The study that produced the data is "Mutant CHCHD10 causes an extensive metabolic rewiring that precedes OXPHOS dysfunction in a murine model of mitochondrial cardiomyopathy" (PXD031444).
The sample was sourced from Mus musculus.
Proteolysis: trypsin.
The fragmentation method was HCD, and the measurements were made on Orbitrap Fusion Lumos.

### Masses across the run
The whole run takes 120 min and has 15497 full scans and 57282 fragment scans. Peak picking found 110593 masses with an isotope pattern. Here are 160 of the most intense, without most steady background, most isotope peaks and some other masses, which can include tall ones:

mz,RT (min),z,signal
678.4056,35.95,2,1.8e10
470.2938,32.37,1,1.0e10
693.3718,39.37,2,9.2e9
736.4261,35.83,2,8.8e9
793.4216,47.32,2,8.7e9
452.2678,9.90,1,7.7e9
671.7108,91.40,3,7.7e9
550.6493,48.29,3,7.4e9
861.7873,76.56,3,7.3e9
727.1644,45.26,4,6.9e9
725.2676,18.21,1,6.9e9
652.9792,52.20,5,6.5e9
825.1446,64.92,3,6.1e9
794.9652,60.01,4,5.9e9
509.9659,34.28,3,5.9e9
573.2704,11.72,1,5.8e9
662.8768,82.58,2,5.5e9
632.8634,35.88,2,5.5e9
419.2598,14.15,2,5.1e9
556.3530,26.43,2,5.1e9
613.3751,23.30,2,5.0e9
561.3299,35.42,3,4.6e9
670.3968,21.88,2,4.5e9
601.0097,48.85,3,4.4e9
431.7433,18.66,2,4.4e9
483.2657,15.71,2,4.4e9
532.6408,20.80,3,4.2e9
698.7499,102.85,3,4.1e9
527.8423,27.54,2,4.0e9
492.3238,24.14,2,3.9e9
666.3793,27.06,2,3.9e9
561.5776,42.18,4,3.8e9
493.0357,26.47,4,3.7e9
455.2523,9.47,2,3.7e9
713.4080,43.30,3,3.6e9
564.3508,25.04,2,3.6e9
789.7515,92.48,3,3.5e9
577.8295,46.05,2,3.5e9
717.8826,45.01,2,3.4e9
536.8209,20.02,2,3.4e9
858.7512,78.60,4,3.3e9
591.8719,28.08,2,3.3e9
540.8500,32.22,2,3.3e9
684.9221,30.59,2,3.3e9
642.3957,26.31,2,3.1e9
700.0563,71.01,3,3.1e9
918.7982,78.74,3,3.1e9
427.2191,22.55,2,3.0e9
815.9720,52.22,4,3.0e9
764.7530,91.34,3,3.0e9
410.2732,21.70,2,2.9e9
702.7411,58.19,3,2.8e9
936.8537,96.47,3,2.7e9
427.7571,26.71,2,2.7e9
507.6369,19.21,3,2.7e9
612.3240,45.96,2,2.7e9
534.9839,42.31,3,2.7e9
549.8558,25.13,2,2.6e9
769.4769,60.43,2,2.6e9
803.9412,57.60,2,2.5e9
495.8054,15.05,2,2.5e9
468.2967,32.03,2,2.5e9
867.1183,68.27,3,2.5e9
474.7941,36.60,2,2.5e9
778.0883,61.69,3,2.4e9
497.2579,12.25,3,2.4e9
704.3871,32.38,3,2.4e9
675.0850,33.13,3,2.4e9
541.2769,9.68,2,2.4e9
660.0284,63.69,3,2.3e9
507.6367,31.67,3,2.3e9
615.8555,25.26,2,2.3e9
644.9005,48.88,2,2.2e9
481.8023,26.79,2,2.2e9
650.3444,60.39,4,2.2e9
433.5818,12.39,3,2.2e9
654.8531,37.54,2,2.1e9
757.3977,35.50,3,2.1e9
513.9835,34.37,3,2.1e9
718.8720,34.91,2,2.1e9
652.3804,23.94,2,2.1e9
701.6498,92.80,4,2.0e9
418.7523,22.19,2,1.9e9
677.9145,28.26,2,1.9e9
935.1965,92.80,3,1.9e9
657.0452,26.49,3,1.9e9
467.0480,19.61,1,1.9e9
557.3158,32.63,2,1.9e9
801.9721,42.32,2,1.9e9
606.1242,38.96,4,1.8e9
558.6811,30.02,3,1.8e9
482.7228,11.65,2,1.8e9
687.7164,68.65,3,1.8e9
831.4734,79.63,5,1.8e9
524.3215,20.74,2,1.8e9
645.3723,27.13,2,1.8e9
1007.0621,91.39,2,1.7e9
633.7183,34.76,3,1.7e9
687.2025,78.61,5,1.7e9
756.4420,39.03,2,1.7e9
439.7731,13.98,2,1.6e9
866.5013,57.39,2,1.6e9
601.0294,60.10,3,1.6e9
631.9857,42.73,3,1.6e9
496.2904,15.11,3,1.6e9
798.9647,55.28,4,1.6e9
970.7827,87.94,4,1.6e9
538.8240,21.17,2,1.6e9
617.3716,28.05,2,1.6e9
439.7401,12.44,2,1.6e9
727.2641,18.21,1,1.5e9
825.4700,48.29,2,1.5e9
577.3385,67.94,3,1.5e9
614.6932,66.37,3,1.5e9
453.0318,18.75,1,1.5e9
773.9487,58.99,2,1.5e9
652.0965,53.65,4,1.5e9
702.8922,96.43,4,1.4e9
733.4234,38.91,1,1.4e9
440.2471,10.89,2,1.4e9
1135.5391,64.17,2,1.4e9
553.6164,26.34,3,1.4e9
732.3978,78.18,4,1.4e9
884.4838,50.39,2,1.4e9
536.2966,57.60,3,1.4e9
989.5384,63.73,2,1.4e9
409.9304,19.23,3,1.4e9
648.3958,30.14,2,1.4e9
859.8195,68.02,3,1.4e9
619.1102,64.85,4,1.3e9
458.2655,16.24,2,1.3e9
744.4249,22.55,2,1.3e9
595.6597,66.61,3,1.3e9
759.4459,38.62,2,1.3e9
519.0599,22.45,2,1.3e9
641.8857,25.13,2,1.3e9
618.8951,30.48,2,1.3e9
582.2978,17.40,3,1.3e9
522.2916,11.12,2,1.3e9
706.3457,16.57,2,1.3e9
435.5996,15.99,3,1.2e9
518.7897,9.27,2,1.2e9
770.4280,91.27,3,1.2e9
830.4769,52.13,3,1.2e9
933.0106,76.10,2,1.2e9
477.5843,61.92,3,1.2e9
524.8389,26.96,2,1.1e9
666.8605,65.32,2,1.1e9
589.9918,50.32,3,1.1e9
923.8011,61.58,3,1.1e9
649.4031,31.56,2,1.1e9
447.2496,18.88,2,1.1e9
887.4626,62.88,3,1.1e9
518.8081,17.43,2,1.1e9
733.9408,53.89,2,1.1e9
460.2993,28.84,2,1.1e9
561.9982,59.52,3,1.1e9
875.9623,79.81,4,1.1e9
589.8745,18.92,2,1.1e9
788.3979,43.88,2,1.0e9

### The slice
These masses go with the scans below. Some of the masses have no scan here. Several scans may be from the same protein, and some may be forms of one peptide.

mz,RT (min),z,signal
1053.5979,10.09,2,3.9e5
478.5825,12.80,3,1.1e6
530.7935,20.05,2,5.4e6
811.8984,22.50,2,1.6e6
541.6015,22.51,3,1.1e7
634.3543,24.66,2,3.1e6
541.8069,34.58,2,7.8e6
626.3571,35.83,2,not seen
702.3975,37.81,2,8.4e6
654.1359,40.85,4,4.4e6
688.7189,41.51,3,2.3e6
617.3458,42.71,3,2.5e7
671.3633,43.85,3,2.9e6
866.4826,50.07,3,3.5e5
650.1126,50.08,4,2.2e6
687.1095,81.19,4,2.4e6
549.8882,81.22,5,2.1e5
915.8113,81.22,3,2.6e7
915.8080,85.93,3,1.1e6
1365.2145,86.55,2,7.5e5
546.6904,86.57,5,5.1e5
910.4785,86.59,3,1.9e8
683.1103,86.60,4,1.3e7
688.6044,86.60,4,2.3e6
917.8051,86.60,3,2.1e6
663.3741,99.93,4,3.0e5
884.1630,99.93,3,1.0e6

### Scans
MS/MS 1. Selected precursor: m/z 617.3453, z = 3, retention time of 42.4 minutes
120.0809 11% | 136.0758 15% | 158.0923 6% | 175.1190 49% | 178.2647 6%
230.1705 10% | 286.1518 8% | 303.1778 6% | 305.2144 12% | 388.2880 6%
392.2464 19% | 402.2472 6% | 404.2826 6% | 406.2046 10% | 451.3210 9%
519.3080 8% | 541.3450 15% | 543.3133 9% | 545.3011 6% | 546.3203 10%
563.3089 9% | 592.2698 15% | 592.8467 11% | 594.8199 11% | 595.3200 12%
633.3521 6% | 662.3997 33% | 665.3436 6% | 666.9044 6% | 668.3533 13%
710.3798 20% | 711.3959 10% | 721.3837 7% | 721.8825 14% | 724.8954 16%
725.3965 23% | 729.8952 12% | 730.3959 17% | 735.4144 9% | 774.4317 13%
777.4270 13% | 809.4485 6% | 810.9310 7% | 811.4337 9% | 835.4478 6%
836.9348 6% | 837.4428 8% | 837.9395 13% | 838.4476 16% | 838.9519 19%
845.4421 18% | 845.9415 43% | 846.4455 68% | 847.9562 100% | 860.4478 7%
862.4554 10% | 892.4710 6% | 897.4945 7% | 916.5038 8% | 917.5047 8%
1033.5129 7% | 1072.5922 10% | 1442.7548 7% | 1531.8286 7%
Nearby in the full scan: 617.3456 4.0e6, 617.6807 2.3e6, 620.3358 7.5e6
Likeliest peptide: [TMTpro]-SPGSQGVRDFIVQR
Estimated confidence: 99%
Protein: NADH dehydrogenase [ubiquinone] 1 alpha subcomplex subunit 2 (Ndufa2, Q9CQ75)
Interpreted peaks: Imm-F = 120.0809 | y1-NH3 = 158.0923 | y1 = 175.1190 | y2-NH3 = 286.1518 | y2 = 303.1778 | tag ion = 305.2144 | b1 = 392.2464 | y3 = 402.2472 | b3 = 546.3203 | b9(2+) = 594.8199 | b9(2+) iso1 = 595.3200 | b4 = 633.3521 | y5 = 662.3997 | b10(2+) = 668.3533 | y13-NH3(2+) = 721.3837 | b11(2+) = 724.8954 | b11(2+) iso1 = 725.3965 | y13(2+) = 729.8952 | y13(2+) iso1 = 730.3959 | b12(2+) = 774.4317 | y6 = 777.4270 | y7-NH3 = 916.5038 | b7 = 917.5047 | y9-NH3 = 1072.5922

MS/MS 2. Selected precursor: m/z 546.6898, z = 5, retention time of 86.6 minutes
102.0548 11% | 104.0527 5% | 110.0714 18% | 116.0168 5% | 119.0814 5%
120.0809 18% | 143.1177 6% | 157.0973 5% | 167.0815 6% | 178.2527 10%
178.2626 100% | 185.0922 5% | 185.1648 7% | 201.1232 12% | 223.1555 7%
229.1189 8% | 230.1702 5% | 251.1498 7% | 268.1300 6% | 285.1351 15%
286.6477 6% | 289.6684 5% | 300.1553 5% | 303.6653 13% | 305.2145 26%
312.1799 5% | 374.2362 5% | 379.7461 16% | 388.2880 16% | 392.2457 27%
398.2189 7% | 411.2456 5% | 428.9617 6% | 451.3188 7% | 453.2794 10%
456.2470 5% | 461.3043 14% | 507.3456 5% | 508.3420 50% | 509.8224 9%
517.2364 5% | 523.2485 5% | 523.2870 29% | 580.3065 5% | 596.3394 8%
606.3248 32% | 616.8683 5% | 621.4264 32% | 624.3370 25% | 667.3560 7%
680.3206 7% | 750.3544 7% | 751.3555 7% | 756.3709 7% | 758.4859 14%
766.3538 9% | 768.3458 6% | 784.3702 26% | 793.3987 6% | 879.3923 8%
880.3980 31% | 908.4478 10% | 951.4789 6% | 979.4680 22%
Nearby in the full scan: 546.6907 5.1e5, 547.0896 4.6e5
Likeliest peptide: [TMTpro]-SMTC[Carbamidomethyl]PSTGLEEDVLFHIGK[TMTpro]
Estimated confidence: 99%
Protein: 2-oxoglutarate dehydrogenase complex component E1 (Ogdh, Q60597)
Interpreted peaks: Imm-E = 102.0548 | Imm-M = 104.0527 | Imm-H = 110.0714 | Imm-F = 120.0809 | internal-PS-CO = 157.0973 | internal-PS-H2O = 167.0815 | internal-PS = 185.0922 | internal-HI-CO = 223.1555 | internal-HI = 251.1498 | internal-FH = 285.1351 | internal-GLE = 300.1553 | tag ion = 305.2145 | y4(2+) = 379.7461 | b1 = 392.2457 | internal-LFH = 398.2189 | y1 = 451.3188 | y5(2+) = 453.2794 | internal-PSTGL = 456.2470 | y2 = 508.3420 | y6(2+) = 509.8224 | b2 = 523.2870 | a3 = 596.3394 | b3-H2O = 606.3248 | y8(2+) = 616.8683 | y3 = 621.4264 | b3 = 624.3370 | a4 = 756.3709 | y4 = 758.4859 | b4-H2O = 766.3538 | b4 = 784.3702

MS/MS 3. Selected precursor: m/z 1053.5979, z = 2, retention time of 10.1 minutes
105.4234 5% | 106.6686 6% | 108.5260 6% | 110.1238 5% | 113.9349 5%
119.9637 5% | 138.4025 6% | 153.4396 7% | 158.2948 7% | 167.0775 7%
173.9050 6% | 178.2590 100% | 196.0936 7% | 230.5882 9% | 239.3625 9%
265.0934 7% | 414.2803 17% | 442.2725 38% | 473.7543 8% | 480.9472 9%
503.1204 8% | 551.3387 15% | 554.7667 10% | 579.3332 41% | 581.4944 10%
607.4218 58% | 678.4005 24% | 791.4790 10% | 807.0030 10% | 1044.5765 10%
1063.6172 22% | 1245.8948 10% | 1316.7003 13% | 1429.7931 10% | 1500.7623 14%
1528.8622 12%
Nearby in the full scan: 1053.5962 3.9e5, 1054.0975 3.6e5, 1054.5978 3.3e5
Likeliest peptide: [TMTpro]-HHVLHDQNVDK[TMTpro]R
Estimated confidence: 99%
Protein: 2-oxoglutarate dehydrogenase complex component E1 (Ogdh, Q60597)
Interpreted peaks: a1 = 414.2803 | b1 = 442.2725 | a2 = 551.3387 | b2 = 579.3332 | y2 = 607.4218 | b3 = 678.4005 | b4 = 791.4790 | y6 = 1063.6172

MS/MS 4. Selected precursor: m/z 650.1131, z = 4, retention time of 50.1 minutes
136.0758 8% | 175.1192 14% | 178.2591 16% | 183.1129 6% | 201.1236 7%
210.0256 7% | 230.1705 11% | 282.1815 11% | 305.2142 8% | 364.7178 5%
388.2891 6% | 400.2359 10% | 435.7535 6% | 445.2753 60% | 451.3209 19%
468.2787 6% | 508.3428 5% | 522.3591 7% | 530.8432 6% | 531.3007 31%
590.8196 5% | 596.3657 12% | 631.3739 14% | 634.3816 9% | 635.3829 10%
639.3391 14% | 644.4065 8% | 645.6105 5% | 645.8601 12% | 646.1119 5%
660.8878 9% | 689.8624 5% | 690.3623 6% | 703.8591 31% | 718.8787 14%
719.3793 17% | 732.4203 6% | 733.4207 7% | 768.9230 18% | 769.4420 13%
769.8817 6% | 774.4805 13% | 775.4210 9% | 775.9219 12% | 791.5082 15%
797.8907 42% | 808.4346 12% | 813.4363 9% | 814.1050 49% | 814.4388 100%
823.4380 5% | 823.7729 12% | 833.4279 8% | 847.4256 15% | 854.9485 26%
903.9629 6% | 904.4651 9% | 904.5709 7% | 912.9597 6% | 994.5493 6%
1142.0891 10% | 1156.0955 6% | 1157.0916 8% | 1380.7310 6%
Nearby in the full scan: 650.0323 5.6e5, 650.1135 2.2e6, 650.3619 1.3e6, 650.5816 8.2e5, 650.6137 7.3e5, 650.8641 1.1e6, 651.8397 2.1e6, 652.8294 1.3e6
Likeliest peptide: [TMTpro]-RVTLDGDSEEMGVIPSK[TMTpro]R
Estimated confidence: 99%
Protein: Disks large homolog 2 (Dlg2, Q91XM9)
Interpreted peaks: y1 = 175.1192 | internal-VT-H2O = 183.1129 | internal-VT = 201.1236 | tag ion = 305.2142 | b5(2+) = 445.2753 | y7(2+) = 530.8432 | b7(2+) = 531.3007 | y8(2+) = 596.3657 | b9(2+) = 639.3391 | b3-NH3 = 644.4065 | precursor-H2O(4+) = 645.6105 | precursor-NH3(4+) = 645.8601 | precursor-NH3(4+) iso1 = 646.1119 | y9(2+) = 660.8878 | b10(2+) = 703.8591 | y11(2+) = 768.9230 | y4-NH3 = 774.4805 | y4 = 791.5082 | b12(2+) = 797.8907 | b13(2+) = 847.4256 | y13(2+) = 854.9485 | b14(2+) = 903.9629 | b14(2+) iso1 = 904.4651

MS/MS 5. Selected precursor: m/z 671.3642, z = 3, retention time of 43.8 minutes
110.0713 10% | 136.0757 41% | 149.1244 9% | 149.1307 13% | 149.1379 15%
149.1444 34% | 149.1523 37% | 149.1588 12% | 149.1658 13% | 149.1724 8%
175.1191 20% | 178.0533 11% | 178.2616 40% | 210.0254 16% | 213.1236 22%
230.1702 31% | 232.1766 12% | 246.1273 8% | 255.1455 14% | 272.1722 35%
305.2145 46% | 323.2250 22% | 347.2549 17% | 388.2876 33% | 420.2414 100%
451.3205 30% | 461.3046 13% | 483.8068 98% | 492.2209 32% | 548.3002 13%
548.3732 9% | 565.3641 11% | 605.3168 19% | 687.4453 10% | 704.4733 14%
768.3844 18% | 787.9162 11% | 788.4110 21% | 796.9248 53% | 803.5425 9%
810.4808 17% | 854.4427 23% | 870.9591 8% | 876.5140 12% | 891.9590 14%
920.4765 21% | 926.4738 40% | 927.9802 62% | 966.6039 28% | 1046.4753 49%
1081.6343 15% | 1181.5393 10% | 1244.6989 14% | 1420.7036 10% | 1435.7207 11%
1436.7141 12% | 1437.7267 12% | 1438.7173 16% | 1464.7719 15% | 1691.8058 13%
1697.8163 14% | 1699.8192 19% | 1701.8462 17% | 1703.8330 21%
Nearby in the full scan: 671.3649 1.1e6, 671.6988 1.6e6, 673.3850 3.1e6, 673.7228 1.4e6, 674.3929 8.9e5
Likeliest peptide: [TMTpro]-N[Deamidated]QGYYDYVK[TMTpro]PR
Estimated confidence: 99%
Protein: 2-oxoglutarate dehydrogenase complex component E1 (Ogdh, Q60597)
Interpreted peaks: Imm-Y = 136.0757 | y1 = 175.1191 | y2-NH3 = 255.1455 | y2 = 272.1722 | tag ion = 305.2145 | b1 = 420.2414 | y5(2+) = 483.8068 | b2 = 548.3002 | b3 = 605.3168 | y3-NH3 = 687.4453 | y3 = 704.4733 | b4 = 768.3844 | y10-H2O(2+) = 787.9162 | y10-NH3(2+) = 788.4110 | y10(2+) = 796.9248 | y4 = 803.5425 | b9(2+) = 870.9591 | y5 = 966.6039 | b6 = 1046.4753 | y6 = 1081.6343 | y7 = 1244.6989 | y9 = 1464.7719

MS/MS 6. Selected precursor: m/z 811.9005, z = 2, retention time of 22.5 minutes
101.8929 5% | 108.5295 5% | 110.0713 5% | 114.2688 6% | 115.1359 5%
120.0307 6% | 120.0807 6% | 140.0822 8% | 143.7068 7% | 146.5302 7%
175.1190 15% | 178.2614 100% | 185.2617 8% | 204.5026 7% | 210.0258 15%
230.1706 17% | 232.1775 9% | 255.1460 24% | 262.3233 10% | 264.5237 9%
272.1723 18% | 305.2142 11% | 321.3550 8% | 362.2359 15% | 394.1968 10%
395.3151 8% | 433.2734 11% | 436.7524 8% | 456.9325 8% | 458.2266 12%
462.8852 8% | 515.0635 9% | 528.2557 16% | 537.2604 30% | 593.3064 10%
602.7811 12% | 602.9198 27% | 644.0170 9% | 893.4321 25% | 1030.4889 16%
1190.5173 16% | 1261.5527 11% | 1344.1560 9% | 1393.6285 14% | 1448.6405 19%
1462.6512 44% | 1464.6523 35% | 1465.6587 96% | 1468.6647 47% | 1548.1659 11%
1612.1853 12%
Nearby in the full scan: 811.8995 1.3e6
Likeliest peptide: [TMTpro]-GAC[Carbamidomethyl]HGQTGMFPR
Estimated confidence: 99%
Protein: Growth factor receptor-bound protein 2 (Grb2, Q60631)
Interpreted peaks: Imm-H = 110.0713 | Imm-F = 120.0807 | y1 = 175.1190 | y2-NH3 = 255.1460 | y2 = 272.1723 | tag ion = 305.2142 | b1 = 362.2359 | b2 = 433.2734 | b6(2+) = 458.2266 | b8-H2O(2+) = 528.2557 | b8(2+) = 537.2604 | b3 = 593.3064 | b9(2+) = 602.7811 | y8 = 893.4321 | y9 = 1030.4889 | y10 = 1190.5173 | y11 = 1261.5527

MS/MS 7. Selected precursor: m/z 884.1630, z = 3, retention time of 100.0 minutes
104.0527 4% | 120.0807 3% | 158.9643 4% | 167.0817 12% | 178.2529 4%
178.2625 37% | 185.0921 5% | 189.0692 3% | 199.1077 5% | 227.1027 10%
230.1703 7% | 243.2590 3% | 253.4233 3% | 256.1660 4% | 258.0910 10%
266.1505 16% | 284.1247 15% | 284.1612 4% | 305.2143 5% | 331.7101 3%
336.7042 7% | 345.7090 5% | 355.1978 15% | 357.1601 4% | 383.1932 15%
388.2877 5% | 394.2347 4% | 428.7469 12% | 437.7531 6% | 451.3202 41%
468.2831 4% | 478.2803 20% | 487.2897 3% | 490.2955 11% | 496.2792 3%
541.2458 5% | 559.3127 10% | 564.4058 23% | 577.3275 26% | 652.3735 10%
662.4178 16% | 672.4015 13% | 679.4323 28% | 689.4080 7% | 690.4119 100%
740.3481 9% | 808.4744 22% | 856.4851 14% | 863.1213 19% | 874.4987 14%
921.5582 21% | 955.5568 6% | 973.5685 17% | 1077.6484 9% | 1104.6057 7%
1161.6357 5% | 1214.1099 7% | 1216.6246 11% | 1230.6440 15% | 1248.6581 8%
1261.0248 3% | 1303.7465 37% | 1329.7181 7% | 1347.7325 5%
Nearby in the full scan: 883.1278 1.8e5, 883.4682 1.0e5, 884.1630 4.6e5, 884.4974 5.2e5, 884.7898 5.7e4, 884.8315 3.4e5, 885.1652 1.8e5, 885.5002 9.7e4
Likeliest peptide: [TMTpro]-GQSLPSVMGSVPEGVLEDIK[TMTpro]
Estimated confidence: 99%
Protein: Actin-related protein 10 (Actr10, Q9QZB7)
Interpreted peaks: Imm-M = 104.0527 | internal-PS-H2O = 167.0817 | internal-PS = 185.0921 | internal-MG = 189.0692 | internal-PE-CO = 199.1077 | internal-PE = 227.1027 | internal-PSV-H2O = 266.1505 | internal-PEG = 284.1247 | internal-PSV = 284.1612 | tag ion = 305.2143 | y3-NH3(2+) = 331.7101 | internal-VPEG = 383.1932 | y1 = 451.3202 | b2 = 490.2955 | internal-PEGVL = 496.2792 | b3-H2O = 559.3127 | y2 = 564.4058 | b3 = 577.3275 | y9(2+) = 652.3735 | a4 = 662.4178 | b4-H2O = 672.4015 | y3 = 679.4323 | b4 = 690.4119 | y4 = 808.4744 | b6-H2O = 856.4851 | b6 = 874.4987 | y5 = 921.5582 | b7-H2O = 955.5568 | b7 = 973.5685 | y7 = 1077.6484 | b8 = 1104.6057 | b9 = 1161.6357 | b10-H2O = 1230.6440 | b10 = 1248.6581 | y9 = 1303.7465 | b11-H2O = 1329.7181 | b11 = 1347.7325

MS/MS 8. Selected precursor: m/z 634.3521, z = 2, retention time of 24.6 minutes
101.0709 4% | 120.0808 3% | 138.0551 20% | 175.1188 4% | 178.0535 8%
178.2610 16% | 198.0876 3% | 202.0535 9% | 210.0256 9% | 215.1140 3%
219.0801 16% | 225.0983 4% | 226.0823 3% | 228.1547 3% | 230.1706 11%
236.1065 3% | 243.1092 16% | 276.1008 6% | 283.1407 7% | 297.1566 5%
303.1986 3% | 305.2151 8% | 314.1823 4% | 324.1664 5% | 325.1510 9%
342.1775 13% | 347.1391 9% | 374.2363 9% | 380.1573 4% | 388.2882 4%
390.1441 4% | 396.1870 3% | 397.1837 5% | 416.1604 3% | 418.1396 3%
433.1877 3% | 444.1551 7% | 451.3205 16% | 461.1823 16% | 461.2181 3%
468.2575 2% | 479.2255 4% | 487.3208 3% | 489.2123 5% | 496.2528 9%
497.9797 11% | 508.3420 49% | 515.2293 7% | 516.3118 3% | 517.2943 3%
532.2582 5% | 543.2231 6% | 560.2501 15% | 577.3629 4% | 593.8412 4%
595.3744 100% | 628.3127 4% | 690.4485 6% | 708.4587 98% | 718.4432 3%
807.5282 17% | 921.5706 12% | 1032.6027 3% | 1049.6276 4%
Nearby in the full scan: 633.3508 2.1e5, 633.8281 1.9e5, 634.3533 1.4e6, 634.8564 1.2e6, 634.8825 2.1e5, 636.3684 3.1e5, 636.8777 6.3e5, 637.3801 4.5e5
Likeliest peptide: AM[Oxidation]QNVLSGK[TMTpro]
Estimated confidence: 99%
Protein: NADH dehydrogenase [ubiquinone] 1 alpha subcomplex subunit 2 (Ndufa2, Q9CQ75)
Interpreted peaks: Imm-Q = 101.0709 | internal-QN-CO = 215.1140 | b2 = 219.0801 | internal-QN = 243.1092 | internal-M[Oxidation]Q = 276.1008 | b3-CH4SO = 283.1407 | tag ion = 305.2151 | internal-QNV = 342.1775 | b3 = 347.1391 | internal-M[Oxidation]QN = 390.1441 | b4-CH4SO = 397.1837 | a4 = 433.1877 | b4-NH3 = 444.1551 | y1 = 451.3205 | b4 = 461.1823 | internal-M[Oxidation]QNV = 489.2123 | b5-CH4SO = 496.2528 | y2 = 508.3420 | y7-H2O(2+) = 516.3118 | a5 = 532.2582 | b5-NH3 = 543.2231 | b5 = 560.2501 | y3-H2O = 577.3629 | y3 = 595.3744 | y4-H2O = 690.4485 | y4 = 708.4587 | y5 = 807.5282 | y6 = 921.5706 | y7-NH3 = 1032.6027 | y7 = 1049.6276

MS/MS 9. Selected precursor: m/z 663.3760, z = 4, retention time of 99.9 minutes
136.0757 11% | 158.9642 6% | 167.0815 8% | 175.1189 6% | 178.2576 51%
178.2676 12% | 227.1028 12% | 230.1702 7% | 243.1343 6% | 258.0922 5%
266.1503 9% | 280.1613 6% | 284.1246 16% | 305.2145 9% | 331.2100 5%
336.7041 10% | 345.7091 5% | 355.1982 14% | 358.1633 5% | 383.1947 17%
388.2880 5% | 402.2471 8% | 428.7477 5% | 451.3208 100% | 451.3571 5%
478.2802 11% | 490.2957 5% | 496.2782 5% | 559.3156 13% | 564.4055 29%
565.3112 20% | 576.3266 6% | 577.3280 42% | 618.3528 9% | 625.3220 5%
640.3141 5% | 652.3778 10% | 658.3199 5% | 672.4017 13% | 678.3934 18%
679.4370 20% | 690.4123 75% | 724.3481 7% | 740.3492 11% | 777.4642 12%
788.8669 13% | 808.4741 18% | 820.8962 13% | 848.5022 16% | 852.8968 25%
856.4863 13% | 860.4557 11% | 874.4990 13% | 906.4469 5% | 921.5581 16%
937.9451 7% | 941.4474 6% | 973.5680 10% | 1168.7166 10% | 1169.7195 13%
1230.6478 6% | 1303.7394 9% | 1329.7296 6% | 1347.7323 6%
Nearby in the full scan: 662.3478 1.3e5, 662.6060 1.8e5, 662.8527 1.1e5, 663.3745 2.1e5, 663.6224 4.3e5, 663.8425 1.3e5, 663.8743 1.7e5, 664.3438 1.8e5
The same neutral mass as scan 7, at another charge and at about the same time. Shared peaks include that scan's b11, y1, y2, y3, y4, y5, y9 and y9(2+).
Likeliest peptide: [TMTpro]-GQSLPSVMGSVPEGVLEDIK[TMTpro]
Estimated confidence: 90%
Protein: Actin-related protein 10 (Actr10, Q9QZB7)
Interpreted peaks: internal-PE = 227.1028 | internal-LE = 243.1343 | internal-PEG = 284.1246 | tag ion = 305.2145 | y3-H2O(2+) = 331.2100 | internal-LED = 358.1633 | internal-VPEG = 383.1947 | y1 = 451.3208 | b2 = 490.2957 | internal-PEGVL = 496.2782 | b3-H2O = 559.3156 | y2 = 564.4055 | b3 = 577.3280 | internal-PEGVLE = 625.3220 | y9(2+) = 652.3778 | b4-H2O = 672.4017 | y3 = 679.4370 | b4 = 690.4123 | y4 = 808.4741 | b6-H2O = 856.4863 | b6 = 874.4990 | y5 = 921.5581 | b7 = 973.5680 | b10-H2O = 1230.6478 | y9 = 1303.7394 | b11-H2O = 1329.7296 | b11 = 1347.7323

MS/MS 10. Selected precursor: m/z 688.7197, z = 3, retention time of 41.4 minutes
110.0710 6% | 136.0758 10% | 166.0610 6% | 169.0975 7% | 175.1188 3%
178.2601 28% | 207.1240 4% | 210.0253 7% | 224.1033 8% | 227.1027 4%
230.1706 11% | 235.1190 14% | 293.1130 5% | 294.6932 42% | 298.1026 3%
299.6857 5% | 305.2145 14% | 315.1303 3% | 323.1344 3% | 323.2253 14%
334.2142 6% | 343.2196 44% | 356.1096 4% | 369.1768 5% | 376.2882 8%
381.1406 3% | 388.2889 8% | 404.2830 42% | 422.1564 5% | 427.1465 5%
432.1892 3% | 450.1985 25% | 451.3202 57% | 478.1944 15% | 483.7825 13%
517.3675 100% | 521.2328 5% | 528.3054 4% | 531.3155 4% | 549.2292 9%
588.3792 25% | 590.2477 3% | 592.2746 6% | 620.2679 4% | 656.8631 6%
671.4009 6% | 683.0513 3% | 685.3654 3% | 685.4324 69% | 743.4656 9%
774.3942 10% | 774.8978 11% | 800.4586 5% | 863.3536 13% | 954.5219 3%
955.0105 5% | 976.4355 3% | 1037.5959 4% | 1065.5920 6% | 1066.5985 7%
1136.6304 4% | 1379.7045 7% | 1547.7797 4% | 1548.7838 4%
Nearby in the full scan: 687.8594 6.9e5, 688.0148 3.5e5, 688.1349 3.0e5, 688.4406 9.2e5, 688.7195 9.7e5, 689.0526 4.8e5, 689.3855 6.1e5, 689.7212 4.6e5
Likeliest peptide: [TMTpro]-VIPEN[Ammonia-loss]GPAAQDPHK[TMTpro]
Estimated confidence: 70%
Protein: 2-oxoglutarate dehydrogenase complex component E1 (Ogdh, Q60597), if the peptide is right
Interpreted peaks: Imm-H = 110.0710 | internal-PA = 169.0975 | internal-PH-CO = 207.1240 | internal-PE = 227.1027 | internal-PH = 235.1190 | y2(2+) = 294.6932 | tag ion = 305.2145 | internal-AQD = 315.1303 | internal-N[Ammonia-loss]GPA = 323.1344 | y3(2+) = 343.2196 | a1 = 376.2882 | internal-PEN[Ammonia-loss]G = 381.1406 | b1 = 404.2830 | y1 = 451.3202 | internal-PEN[Ammonia-loss]GP = 478.1944 | b2 = 517.3675 | internal-PEN[Ammonia-loss]GPA = 549.2292 | y2 = 588.3792 | y3 = 685.4324 | b4 = 743.4656 | y12(2+) = 774.3942 | y12(2+) iso1 = 774.8978 | y4 = 800.4586 | a8 = 1037.5959 | b8 = 1065.5920 | b8 iso1 = 1066.5985 | b9 = 1136.6304 | b11 = 1379.7045 | y12 = 1547.7797 | y12 iso1 = 1548.7838

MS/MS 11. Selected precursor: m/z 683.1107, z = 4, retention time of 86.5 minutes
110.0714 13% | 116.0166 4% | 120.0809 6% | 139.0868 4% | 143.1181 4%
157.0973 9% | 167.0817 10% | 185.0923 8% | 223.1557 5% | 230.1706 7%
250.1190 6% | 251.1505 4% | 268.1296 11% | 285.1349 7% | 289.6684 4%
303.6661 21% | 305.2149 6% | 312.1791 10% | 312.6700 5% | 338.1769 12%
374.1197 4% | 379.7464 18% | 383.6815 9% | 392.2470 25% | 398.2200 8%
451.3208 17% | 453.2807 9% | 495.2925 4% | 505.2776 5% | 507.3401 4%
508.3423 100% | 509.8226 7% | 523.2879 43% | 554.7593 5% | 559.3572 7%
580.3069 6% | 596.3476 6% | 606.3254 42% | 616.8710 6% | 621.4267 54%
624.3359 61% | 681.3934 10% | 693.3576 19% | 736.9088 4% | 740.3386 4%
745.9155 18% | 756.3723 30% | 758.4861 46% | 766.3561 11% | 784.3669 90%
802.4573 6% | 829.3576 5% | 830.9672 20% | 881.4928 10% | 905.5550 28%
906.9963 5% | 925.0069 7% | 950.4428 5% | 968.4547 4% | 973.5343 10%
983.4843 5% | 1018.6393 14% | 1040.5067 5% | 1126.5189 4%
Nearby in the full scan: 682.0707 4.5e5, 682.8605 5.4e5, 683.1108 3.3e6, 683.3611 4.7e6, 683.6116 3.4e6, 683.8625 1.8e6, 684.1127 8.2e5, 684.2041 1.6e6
The same neutral mass as scan 2, in a different charge state and at about the same time. Recurring here: that scan's y1, y2, y3, y4, y4(2+), y5(2+), y6(2+) and y8(2+).
Likeliest peptide: [TMTpro]-SMTC[Carbamidomethyl]PSTGLEEDVLFHIGK[TMTpro]
Estimated confidence: 99%
Protein: 2-oxoglutarate dehydrogenase complex component E1 (Ogdh, Q60597)
Interpreted peaks: Imm-H = 110.0714 | Imm-F = 120.0809 | internal-PS-CO = 157.0973 | internal-PS-H2O = 167.0817 | internal-PS = 185.0923 | internal-HI-CO = 223.1557 | internal-HI = 251.1505 | internal-FH = 285.1349 | tag ion = 305.2149 | internal-EED = 374.1197 | y4(2+) = 379.7464 | b1 = 392.2470 | internal-LFH = 398.2200 | y1 = 451.3208 | y5(2+) = 453.2807 | a2 = 495.2925 | b2-H2O = 505.2776 | y2 = 508.3423 | y6(2+) = 509.8226 | b2 = 523.2879 | y7(2+) = 559.3572 | b3-H2O = 606.3254 | y8(2+) = 616.8710 | y3 = 621.4267 | b3 = 624.3359 | y9(2+) = 681.3934 | y10-H2O(2+) = 736.9088 | y10(2+) = 745.9155 | a4 = 756.3723 | y4 = 758.4861 | b4-H2O = 766.3561 | b4 = 784.3669 | y11(2+) = 802.4573 | y12(2+) = 830.9672 | y13(2+) = 881.4928 | y5 = 905.5550 | y14(2+) = 925.0069 | b6-H2O = 950.4428 | b6 = 968.4547 | y15(2+) = 973.5343 | y6 = 1018.6393 | b8 = 1126.5189

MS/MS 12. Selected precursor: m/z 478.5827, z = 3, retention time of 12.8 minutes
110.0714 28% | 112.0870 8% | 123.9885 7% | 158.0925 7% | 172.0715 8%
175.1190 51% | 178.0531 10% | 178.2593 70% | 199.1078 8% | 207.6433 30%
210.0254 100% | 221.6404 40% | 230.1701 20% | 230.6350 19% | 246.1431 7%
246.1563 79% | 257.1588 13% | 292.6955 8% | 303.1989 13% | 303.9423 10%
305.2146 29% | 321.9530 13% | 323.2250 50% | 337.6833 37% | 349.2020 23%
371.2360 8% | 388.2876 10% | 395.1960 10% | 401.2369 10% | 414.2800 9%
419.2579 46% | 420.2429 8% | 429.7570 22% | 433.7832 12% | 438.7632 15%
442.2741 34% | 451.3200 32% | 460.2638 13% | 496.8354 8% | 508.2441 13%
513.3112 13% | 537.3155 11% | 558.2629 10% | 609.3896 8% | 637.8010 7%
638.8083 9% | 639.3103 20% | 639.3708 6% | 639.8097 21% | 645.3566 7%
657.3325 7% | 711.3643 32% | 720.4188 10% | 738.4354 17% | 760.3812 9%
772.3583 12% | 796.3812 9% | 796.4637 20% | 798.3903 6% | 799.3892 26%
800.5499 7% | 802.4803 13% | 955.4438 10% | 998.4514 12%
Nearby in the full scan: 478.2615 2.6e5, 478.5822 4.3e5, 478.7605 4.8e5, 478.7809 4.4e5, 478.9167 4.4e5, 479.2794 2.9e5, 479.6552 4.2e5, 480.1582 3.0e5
Likeliest peptide: [TMTpro]-NPEDVDRER
Estimated confidence: 99%
Protein: Casein kinase I isoform epsilon (Csnk1e, Q9JMK2)
Interpreted peaks: Imm-R-NH3 = 112.0870 | y1-NH3 = 158.0925 | y1 = 175.1190 | y3(2+) = 230.6350 | tag ion = 305.2146 | y5(2+) = 337.6833 | y6(2+) = 395.1960 | b1 = 419.2579 | y3 = 460.2638 | y8(2+) = 508.2441 | y4-NH3 = 558.2629 | b3 = 645.3566 | y5-NH3 = 657.3325 | b4 = 760.3812 | y6-NH3 = 772.3583 | y8-NH3 = 998.4514

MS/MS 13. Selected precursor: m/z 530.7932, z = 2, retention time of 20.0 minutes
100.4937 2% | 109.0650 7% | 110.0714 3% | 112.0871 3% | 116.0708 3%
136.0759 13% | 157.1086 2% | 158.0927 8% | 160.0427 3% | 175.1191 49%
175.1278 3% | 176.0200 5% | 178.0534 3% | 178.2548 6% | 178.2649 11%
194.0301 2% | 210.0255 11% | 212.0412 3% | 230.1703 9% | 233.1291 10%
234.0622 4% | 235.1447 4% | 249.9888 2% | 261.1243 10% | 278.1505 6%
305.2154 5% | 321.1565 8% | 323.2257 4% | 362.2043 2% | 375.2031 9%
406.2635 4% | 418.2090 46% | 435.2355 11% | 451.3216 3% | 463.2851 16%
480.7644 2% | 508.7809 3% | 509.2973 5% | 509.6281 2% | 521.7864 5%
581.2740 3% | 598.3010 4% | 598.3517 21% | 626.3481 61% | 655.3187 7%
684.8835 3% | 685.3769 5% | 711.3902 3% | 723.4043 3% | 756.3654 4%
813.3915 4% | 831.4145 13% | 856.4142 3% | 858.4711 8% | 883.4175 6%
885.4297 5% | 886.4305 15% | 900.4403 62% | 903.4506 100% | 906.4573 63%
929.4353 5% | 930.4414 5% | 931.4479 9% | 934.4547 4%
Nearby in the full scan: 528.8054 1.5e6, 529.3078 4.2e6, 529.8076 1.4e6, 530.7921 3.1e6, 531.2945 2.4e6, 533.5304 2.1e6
Likeliest peptide: no peptide assigned

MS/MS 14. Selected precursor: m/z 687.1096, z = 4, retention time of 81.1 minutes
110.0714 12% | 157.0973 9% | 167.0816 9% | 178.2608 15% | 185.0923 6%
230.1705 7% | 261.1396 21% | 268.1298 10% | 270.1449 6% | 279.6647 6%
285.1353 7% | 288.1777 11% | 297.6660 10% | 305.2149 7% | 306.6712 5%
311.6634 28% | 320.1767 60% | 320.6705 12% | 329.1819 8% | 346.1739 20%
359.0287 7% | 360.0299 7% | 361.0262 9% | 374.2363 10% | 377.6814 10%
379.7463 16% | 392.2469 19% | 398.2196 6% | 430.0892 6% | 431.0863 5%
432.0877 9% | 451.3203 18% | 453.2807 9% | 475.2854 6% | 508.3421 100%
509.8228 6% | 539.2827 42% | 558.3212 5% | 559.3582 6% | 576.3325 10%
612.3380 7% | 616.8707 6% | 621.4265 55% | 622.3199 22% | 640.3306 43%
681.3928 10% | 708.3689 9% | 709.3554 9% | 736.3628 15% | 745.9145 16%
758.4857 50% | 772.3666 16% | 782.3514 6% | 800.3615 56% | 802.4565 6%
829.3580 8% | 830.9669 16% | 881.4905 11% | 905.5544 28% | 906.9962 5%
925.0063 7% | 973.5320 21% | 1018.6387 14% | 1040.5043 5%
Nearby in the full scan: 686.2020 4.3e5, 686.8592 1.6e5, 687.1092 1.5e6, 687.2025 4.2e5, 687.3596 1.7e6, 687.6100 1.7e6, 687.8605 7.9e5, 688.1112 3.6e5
Relative to scan 11, the neutral mass is about 16.00 Da heavier. Shared peaks include that scan's y8(2+), y9(2+), y10(2+), y11(2+), y12(2+), y13(2+), y14(2+) and y15(2+). Moved by the same mass: scan 11's b2 to 539.2827, b3 to 640.3306, b4 to 800.3615.
Likeliest peptide: [TMTpro]-SM[Oxidation]TC[Carbamidomethyl]PSTGLEEDVLFHIGK[TMTpro]
Estimated confidence: 99%
Protein: 2-oxoglutarate dehydrogenase complex component E1 (Ogdh, Q60597)
Interpreted peaks: Imm-H = 110.0714 | internal-PS-CO = 157.0973 | internal-PS-H2O = 167.0816 | internal-PS = 185.0923 | internal-FH = 285.1353 | tag ion = 305.2149 | y4(2+) = 379.7463 | b1 = 392.2469 | internal-LFH = 398.2196 | y1 = 451.3203 | y5(2+) = 453.2807 | b2-CH4SO = 475.2854 | y2 = 508.3421 | y6(2+) = 509.8228 | b2 = 539.2827 | y7(2+) = 559.3582 | b3-CH4SO = 576.3325 | a3 = 612.3380 | y8(2+) = 616.8707 | y3 = 621.4265 | b3-H2O = 622.3199 | b3 = 640.3306 | y9(2+) = 681.3928 | b4-CH4SO = 736.3628 | y10(2+) = 745.9145 | y4 = 758.4857 | a4 = 772.3666 | b4-H2O = 782.3514 | b4 = 800.3615 | y11(2+) = 802.4565 | y12(2+) = 830.9669 | y13(2+) = 881.4905 | y5 = 905.5544 | y14(2+) = 925.0063 | y15(2+) = 973.5320 | y6 = 1018.6387

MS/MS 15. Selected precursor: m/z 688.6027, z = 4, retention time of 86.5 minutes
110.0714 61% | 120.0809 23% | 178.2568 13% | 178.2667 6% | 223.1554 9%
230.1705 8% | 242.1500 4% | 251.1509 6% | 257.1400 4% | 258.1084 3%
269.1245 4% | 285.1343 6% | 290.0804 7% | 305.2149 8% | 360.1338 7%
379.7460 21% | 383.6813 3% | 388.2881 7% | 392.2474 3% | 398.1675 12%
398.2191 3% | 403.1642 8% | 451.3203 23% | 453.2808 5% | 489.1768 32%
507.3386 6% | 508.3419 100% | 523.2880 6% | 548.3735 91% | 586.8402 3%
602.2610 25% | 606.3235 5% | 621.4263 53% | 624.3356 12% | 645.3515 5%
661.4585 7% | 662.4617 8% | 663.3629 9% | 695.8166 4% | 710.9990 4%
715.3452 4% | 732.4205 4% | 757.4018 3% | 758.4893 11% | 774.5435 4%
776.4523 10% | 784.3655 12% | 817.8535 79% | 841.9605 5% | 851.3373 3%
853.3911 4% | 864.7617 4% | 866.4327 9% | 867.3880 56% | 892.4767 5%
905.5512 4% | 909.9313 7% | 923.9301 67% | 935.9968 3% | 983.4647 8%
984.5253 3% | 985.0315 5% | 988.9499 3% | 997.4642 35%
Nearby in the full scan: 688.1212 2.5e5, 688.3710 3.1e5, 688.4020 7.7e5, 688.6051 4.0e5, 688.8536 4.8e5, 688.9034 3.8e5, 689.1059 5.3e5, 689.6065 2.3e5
Against scan 11, the neutral mass is about 21.97 Da heavier. The peaks in common include that scan's b4, y1, y2, y3, y4, y4(2+), y5 and y5(2+). Moved by the same mass, divided by the ion's charge: that scan's y12(2+) to 841.9605, y13(2+) to 892.4767, y14(2+) to 935.9968, y15(2+) to 984.5253.
Likeliest peptide: [TMTpro]-SMTC[Carbamidomethyl]PSTGLEEDVLFHIGK[TMTpro] with a sodium ion in place of a proton (+21.982 Da); the site is not settled
Estimated confidence: 90%
Protein: 2-oxoglutarate dehydrogenase complex component E1 (Ogdh, Q60597)
Interpreted peaks: Imm-H = 110.0714 | Imm-F = 120.0809 | tag ion = 305.2149 | y4(2+) = 379.7460 | b1 = 392.2474 | internal-LFH = 398.2191 | y1 = 451.3203 | y5(2+) = 453.2808 | y2 = 508.3419 | b2 = 523.2880 | b3-H2O = 606.3235 | y3 = 621.4263 | b3 = 624.3356 | y4 = 758.4893 | b4 = 784.3655 | y12(2+) = 841.9605 | y13(2+) = 892.4767 | y5 = 905.5512 | y14(2+) = 935.9968 | y15(2+) = 984.5253 | y15(2+) iso1 = 985.0315

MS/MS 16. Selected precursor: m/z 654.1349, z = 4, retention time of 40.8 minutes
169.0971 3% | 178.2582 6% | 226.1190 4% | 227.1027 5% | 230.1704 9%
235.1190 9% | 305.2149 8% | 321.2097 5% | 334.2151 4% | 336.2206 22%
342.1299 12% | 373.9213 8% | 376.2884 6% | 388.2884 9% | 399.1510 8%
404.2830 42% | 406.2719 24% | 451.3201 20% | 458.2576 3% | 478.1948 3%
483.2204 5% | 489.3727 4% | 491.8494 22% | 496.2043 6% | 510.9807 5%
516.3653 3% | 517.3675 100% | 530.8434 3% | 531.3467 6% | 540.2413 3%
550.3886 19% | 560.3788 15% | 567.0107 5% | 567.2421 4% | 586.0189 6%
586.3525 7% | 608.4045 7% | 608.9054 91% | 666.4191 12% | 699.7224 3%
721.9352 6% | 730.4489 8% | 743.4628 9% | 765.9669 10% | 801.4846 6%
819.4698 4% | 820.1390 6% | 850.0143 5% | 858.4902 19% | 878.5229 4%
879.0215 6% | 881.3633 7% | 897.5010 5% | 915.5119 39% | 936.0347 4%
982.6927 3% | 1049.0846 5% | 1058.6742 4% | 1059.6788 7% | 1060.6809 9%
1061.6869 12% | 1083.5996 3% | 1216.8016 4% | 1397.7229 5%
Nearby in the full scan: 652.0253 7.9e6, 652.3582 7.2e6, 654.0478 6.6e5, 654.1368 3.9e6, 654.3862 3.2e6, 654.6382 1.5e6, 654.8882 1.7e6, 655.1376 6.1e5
Likeliest peptide: [TMTpro]-VIPEN[Deamidated]GPAAQDPHK[TMTpro]VK[TMTpro]
Estimated confidence: 99%
Protein: 2-oxoglutarate dehydrogenase complex component E1 (Ogdh, Q60597)
Interpreted peaks: internal-PA = 169.0971 | internal-GPA = 226.1190 | internal-PE = 227.1027 | internal-PH = 235.1190 | tag ion = 305.2149 | internal-PEN[Deamidated] = 342.1299 | y4(3+) = 373.9213 | a1 = 376.2884 | internal-PEN[Deamidated]G = 399.1510 | b1 = 404.2830 | y5(3+) = 406.2719 | y1 = 451.3201 | internal-PAAQD = 483.2204 | a2 = 489.3727 | y3(2+) = 491.8494 | internal-PEN[Deamidated]GP = 496.2043 | y8(3+) = 510.9807 | b2 = 517.3675 | y2 = 550.3886 | y4(2+) = 560.3788 | y10(3+) = 567.0107 | internal-PEN[Deamidated]GPA = 567.2421 | y11(3+) = 586.0189 | y11(3+) iso1 = 586.3525 | y5(2+) = 608.9054 | y6(2+) = 666.4191 | y14(3+) = 699.7224 | y7-NH3(2+) = 721.9352 | y7(2+) = 730.4489 | b4 = 743.4628 | y8(2+) = 765.9669 | y9(2+) = 801.4846 | y10(2+) = 850.0143 | b5 = 858.4902 | y11(2+) = 878.5229 | y11(2+) iso1 = 879.0215 | b6-H2O = 897.5010 | b6 = 915.5119 | y12(2+) = 936.0347 | y3 = 982.6927 | y14(2+) = 1049.0846 | b8 = 1083.5996 | y5 = 1216.8016 | b11 = 1397.7229

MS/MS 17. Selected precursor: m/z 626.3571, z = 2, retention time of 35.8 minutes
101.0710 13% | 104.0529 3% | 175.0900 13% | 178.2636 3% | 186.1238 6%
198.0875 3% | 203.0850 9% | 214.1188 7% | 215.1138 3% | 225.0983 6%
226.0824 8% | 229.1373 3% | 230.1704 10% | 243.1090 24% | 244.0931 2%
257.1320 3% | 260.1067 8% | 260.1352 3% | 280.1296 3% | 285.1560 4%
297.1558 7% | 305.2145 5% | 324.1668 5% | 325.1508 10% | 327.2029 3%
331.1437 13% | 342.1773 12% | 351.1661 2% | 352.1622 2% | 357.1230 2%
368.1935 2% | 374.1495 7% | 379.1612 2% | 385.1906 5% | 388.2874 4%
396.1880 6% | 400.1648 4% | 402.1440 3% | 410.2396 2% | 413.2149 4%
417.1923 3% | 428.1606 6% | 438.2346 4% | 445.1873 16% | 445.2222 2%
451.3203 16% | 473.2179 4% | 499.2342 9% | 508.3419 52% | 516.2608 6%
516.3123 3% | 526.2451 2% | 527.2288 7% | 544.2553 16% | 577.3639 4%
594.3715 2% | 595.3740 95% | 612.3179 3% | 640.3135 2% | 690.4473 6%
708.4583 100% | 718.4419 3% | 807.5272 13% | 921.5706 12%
Compared with scan 8, this peptide measures about 15.99 Da lighter. Shared peaks include that scan's y1, y2, y3, y4, y5 and y6. Moved by the same mass: that scan's b2 to 203.0850, b3 to 331.1437, b4 to 445.1873, b5 to 544.2553.
Likeliest peptide: AMQNVLSGK[TMTpro]
Estimated confidence: 99%
Protein: NADH dehydrogenase [ubiquinone] 1 alpha subcomplex subunit 2 (Ndufa2, Q9CQ75)
Interpreted peaks: Imm-Q = 101.0710 | Imm-M = 104.0529 | a2 = 175.0900 | internal-NV-CO = 186.1238 | b2 = 203.0850 | internal-NV = 214.1188 | internal-QN-CO = 215.1138 | internal-QN = 243.1090 | internal-MQ = 260.1067 | tag ion = 305.2145 | internal-NVL = 327.2029 | b3 = 331.1437 | internal-QNV = 342.1773 | internal-MQN = 374.1495 | a4 = 417.1923 | b4-NH3 = 428.1606 | b4 = 445.1873 | y1 = 451.3203 | internal-MQNV = 473.2179 | y2 = 508.3419 | a5 = 516.2608 | y7-H2O(2+) = 516.3123 | b5-H2O = 526.2451 | b5-NH3 = 527.2288 | b5 = 544.2553 | y3-H2O = 577.3639 | y3 = 595.3740 | b6-NH3 = 640.3135 | y4-H2O = 690.4473 | y4 = 708.4583 | y5 = 807.5272 | y6 = 921.5706

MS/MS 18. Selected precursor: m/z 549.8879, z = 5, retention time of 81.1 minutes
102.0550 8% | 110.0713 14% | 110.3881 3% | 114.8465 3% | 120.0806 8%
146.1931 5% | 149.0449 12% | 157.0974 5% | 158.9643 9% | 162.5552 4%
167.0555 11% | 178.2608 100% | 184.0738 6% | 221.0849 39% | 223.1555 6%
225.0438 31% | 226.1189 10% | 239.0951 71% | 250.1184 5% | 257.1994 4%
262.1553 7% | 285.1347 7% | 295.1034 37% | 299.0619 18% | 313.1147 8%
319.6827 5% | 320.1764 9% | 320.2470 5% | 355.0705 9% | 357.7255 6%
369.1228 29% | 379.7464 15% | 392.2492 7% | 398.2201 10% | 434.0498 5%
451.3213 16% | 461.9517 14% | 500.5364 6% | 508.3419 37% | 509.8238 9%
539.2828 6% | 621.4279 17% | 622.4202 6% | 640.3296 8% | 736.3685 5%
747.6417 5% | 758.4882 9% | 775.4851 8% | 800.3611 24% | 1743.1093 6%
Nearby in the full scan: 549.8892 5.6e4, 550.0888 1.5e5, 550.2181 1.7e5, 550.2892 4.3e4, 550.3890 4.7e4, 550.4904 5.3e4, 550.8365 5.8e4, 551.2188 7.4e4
Same neutral mass as scan 14, at another charge and at about the same time. Recurring here: that scan's b3, b4, y1, y2, y3, y4, y4(2+) and y6(2+).
Likeliest peptide: [TMTpro]-SM[Oxidation]TC[Carbamidomethyl]PSTGLEEDVLFHIGK[TMTpro]
Estimated confidence: 99%
Protein: 2-oxoglutarate dehydrogenase complex component E1 (Ogdh, Q60597)
Interpreted peaks: Imm-E = 102.0550 | Imm-H = 110.0713 | Imm-F = 120.0806 | y4(2+) = 379.7464 | b1 = 392.2492 | internal-LFH = 398.2201 | y1 = 451.3213 | y2 = 508.3419 | y6(2+) = 509.8238 | b2 = 539.2828 | y3 = 621.4279 | b3 = 640.3296 | b4-CH4SO = 736.3685 | y4 = 758.4882 | b4 = 800.3611

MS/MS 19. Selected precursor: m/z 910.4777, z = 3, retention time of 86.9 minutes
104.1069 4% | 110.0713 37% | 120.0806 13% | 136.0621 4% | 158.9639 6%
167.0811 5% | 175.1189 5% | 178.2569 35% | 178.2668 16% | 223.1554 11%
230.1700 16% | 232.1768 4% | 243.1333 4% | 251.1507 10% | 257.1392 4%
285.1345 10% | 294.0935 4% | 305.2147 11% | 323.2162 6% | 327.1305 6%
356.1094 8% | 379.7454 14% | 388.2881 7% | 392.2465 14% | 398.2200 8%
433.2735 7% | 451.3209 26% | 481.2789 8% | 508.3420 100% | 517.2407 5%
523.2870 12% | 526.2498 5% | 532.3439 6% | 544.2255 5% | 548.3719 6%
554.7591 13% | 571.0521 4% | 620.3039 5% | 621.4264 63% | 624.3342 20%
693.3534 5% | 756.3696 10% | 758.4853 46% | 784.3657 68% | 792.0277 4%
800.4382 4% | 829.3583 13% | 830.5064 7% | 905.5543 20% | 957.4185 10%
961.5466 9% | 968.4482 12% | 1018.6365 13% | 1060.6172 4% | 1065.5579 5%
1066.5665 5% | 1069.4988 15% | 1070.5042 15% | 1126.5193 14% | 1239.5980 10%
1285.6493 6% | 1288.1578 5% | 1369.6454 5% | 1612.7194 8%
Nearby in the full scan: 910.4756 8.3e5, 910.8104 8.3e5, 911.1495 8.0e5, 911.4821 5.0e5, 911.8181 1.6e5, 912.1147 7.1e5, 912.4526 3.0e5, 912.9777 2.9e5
Same neutral mass as scan 2, at another charge and at about the same time. The peaks in common include that scan's b2, b3, b4, y1, y2, y3, y4 and y4(2+).
Likeliest peptide: [TMTpro]-SMTC[Carbamidomethyl]PSTGLEEDVLFHIGK[TMTpro]
Estimated confidence: 99%
Protein: 2-oxoglutarate dehydrogenase complex component E1 (Ogdh, Q60597)
Interpreted peaks: Imm-H = 110.0713 | Imm-F = 120.0806 | internal-HI-CO = 223.1554 | internal-LE = 243.1333 | internal-HI = 251.1507 | internal-FH-CO = 257.1392 | internal-FH = 285.1345 | tag ion = 305.2147 | y4(2+) = 379.7454 | b1 = 392.2465 | internal-LFH = 398.2200 | y1 = 451.3209 | y2 = 508.3420 | b2 = 523.2870 | y3 = 621.4264 | b3 = 624.3342 | a4 = 756.3696 | y4 = 758.4853 | b4 = 784.3657 | y5 = 905.5543 | b6 = 968.4482 | y6 = 1018.6365 | b7 = 1069.4988 | b7 iso1 = 1070.5042 | b8 = 1126.5193 | b9 = 1239.5980 | b12 = 1612.7194

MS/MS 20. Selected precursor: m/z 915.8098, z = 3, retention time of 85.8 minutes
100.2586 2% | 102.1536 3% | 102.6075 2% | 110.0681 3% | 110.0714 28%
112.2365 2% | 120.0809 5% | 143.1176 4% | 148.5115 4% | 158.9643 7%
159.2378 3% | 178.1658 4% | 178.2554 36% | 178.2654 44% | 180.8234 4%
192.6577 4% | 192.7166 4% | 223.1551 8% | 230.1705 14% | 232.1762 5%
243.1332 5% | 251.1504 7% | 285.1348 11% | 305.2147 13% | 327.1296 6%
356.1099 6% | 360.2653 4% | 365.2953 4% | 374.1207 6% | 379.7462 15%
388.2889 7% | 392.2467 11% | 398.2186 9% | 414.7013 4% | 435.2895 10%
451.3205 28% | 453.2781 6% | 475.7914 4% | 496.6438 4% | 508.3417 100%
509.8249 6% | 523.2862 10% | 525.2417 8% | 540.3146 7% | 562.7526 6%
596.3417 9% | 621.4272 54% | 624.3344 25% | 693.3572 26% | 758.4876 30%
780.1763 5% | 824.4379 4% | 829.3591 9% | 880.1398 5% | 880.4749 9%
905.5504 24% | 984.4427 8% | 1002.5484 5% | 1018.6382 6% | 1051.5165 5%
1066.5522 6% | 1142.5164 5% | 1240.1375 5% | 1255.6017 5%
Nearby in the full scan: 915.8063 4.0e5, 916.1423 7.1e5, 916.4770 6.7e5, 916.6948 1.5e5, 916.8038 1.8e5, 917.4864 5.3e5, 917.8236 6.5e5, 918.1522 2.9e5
The same neutral mass as scan 14, in a different charge state, but 5 min later. Recurring here: that scan's y2, y3, y4, y4(2+), y5, y5(2+), y6 and y6(2+).
Likeliest peptide: [TMTpro]-SM[Oxidation]TC[Carbamidomethyl]PSTGLEEDVLFHIGK[TMTpro]
Estimated confidence: 80%
Alternative assignments: [TMTpro]-SMTC[Carbamidomethyl]P[Oxidation]STGLEEDVLFHIGK[TMTpro] (20%)
Positional isomers that this scan does not fully resolve.
Protein: 2-oxoglutarate dehydrogenase complex component E1 (Ogdh, Q60597)
Interpreted peaks, taking the likeliest candidate: Imm-H = 110.0714 | Imm-F = 120.0809 | internal-HI-CO = 223.1551 | internal-LE = 243.1332 | internal-HI = 251.1504 | internal-FH = 285.1348 | tag ion = 305.2147 | internal-EED-H2O = 356.1099 | internal-EED = 374.1207 | y4(2+) = 379.7462 | b1 = 392.2467 | internal-LFH = 398.2186 | y1 = 451.3205 | y5(2+) = 453.2781 | y2 = 508.3417 | y6(2+) = 509.8249 | y3 = 621.4272 | y4 = 758.4876 | y5 = 905.5504 | b6 = 984.4427 | y6 = 1018.6382 | b8 = 1142.5164 | b9 = 1255.6017

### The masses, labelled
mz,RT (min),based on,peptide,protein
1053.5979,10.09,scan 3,[TMTpro]-HHVLHDQNVDK[TMTpro]R,Ogdh
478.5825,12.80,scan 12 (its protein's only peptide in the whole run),[TMTpro]-NPEDVDRER,Csnk1e (rests on one peptide)
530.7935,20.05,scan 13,unassigned,-
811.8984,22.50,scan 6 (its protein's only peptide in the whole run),[TMTpro]-GAC[Carbamidomethyl]HGQTGMFPR,Grb2 (rests on one peptide)
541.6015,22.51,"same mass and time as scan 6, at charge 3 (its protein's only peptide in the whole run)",[TMTpro]-GAC[Carbamidomethyl]HGQTGMFPR,Grb2 (rests on one peptide)
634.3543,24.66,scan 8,AM[Oxidation]QNVLSGK[TMTpro],Ndufa2
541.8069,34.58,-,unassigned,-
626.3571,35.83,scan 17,AMQNVLSGK[TMTpro],Ndufa2
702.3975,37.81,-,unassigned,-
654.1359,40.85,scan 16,[TMTpro]-VIPEN[Deamidated]GPAAQDPHK[TMTpro]VK[TMTpro],Ogdh
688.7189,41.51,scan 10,[TMTpro]-VIPEN[Ammonia-loss]GPAAQDPHK[TMTpro] (uncertain),"Ogdh, if the peptide is right"
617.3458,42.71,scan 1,[TMTpro]-SPGSQGVRDFIVQR,Ndufa2
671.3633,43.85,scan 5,[TMTpro]-N[Deamidated]QGYYDYVK[TMTpro]PR,Ogdh
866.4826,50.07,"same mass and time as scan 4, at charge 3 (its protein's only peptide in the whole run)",[TMTpro]-RVTLDGDSEEMGVIPSK[TMTpro]R,Dlg2 (rests on one peptide)
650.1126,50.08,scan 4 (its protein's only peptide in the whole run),[TMTpro]-RVTLDGDSEEMGVIPSK[TMTpro]R,Dlg2 (rests on one peptide)
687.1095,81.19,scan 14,[TMTpro]-SM[Oxidation]TC[Carbamidomethyl]PSTGLEEDVLFHIGK[TMTpro],Ogdh
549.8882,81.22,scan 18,[TMTpro]-SM[Oxidation]TC[Carbamidomethyl]PSTGLEEDVLFHIGK[TMTpro],Ogdh
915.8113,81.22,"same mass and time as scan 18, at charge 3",[TMTpro]-SM[Oxidation]TC[Carbamidomethyl]PSTGLEEDVLFHIGK[TMTpro],Ogdh
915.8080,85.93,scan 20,[TMTpro]-SM[Oxidation]TC[Carbamidomethyl]PSTGLEEDVLFHIGK[TMTpro] (site uncertain),Ogdh
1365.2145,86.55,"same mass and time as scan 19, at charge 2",[TMTpro]-SMTC[Carbamidomethyl]PSTGLEEDVLFHIGK[TMTpro],Ogdh
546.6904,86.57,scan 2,[TMTpro]-SMTC[Carbamidomethyl]PSTGLEEDVLFHIGK[TMTpro],Ogdh
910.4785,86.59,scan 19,[TMTpro]-SMTC[Carbamidomethyl]PSTGLEEDVLFHIGK[TMTpro],Ogdh
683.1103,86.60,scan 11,[TMTpro]-SMTC[Carbamidomethyl]PSTGLEEDVLFHIGK[TMTpro],Ogdh
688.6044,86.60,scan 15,"[TMTpro]-SMTC[Carbamidomethyl]PSTGLEEDVLFHIGK[TMTpro] and a sodium ion in place of a proton (+21.982 Da), position not fixed by the fragments",Ogdh
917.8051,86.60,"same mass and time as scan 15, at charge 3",[TMTpro]-SMTC[Carbamidomethyl]PSTGLEEDVLFHIGK[TMTpro] + a sodium ion in place of a proton (+21.982 Da) (site open),Ogdh
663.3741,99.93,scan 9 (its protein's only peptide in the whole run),[TMTpro]-GQSLPSVMGSVPEGVLEDIK[TMTpro],Actr10 (rests on one peptide)
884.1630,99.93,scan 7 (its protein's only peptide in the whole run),[TMTpro]-GQSLPSVMGSVPEGVLEDIK[TMTpro],Actr10 (rests on one peptide)

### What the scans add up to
- Scans 1, 8 and 17: 2 peptides of NADH dehydrogenase [ubiquinone] 1 alpha subcomplex subunit 2 (Ndufa2, Q9CQ75). These scans cover residues 27-40 and 90-98 of its 99 residues.
- Scans 2, 3, 5, 11, 14, 15, 16, 18, 19 and 20: 4 peptides of 2-oxoglutarate dehydrogenase complex component E1 (Ogdh, Q60597). These scans cover residues 601-619, 687-698, 884-899 and 962-972 of its 1023 residues. Scan 10 may belong here too.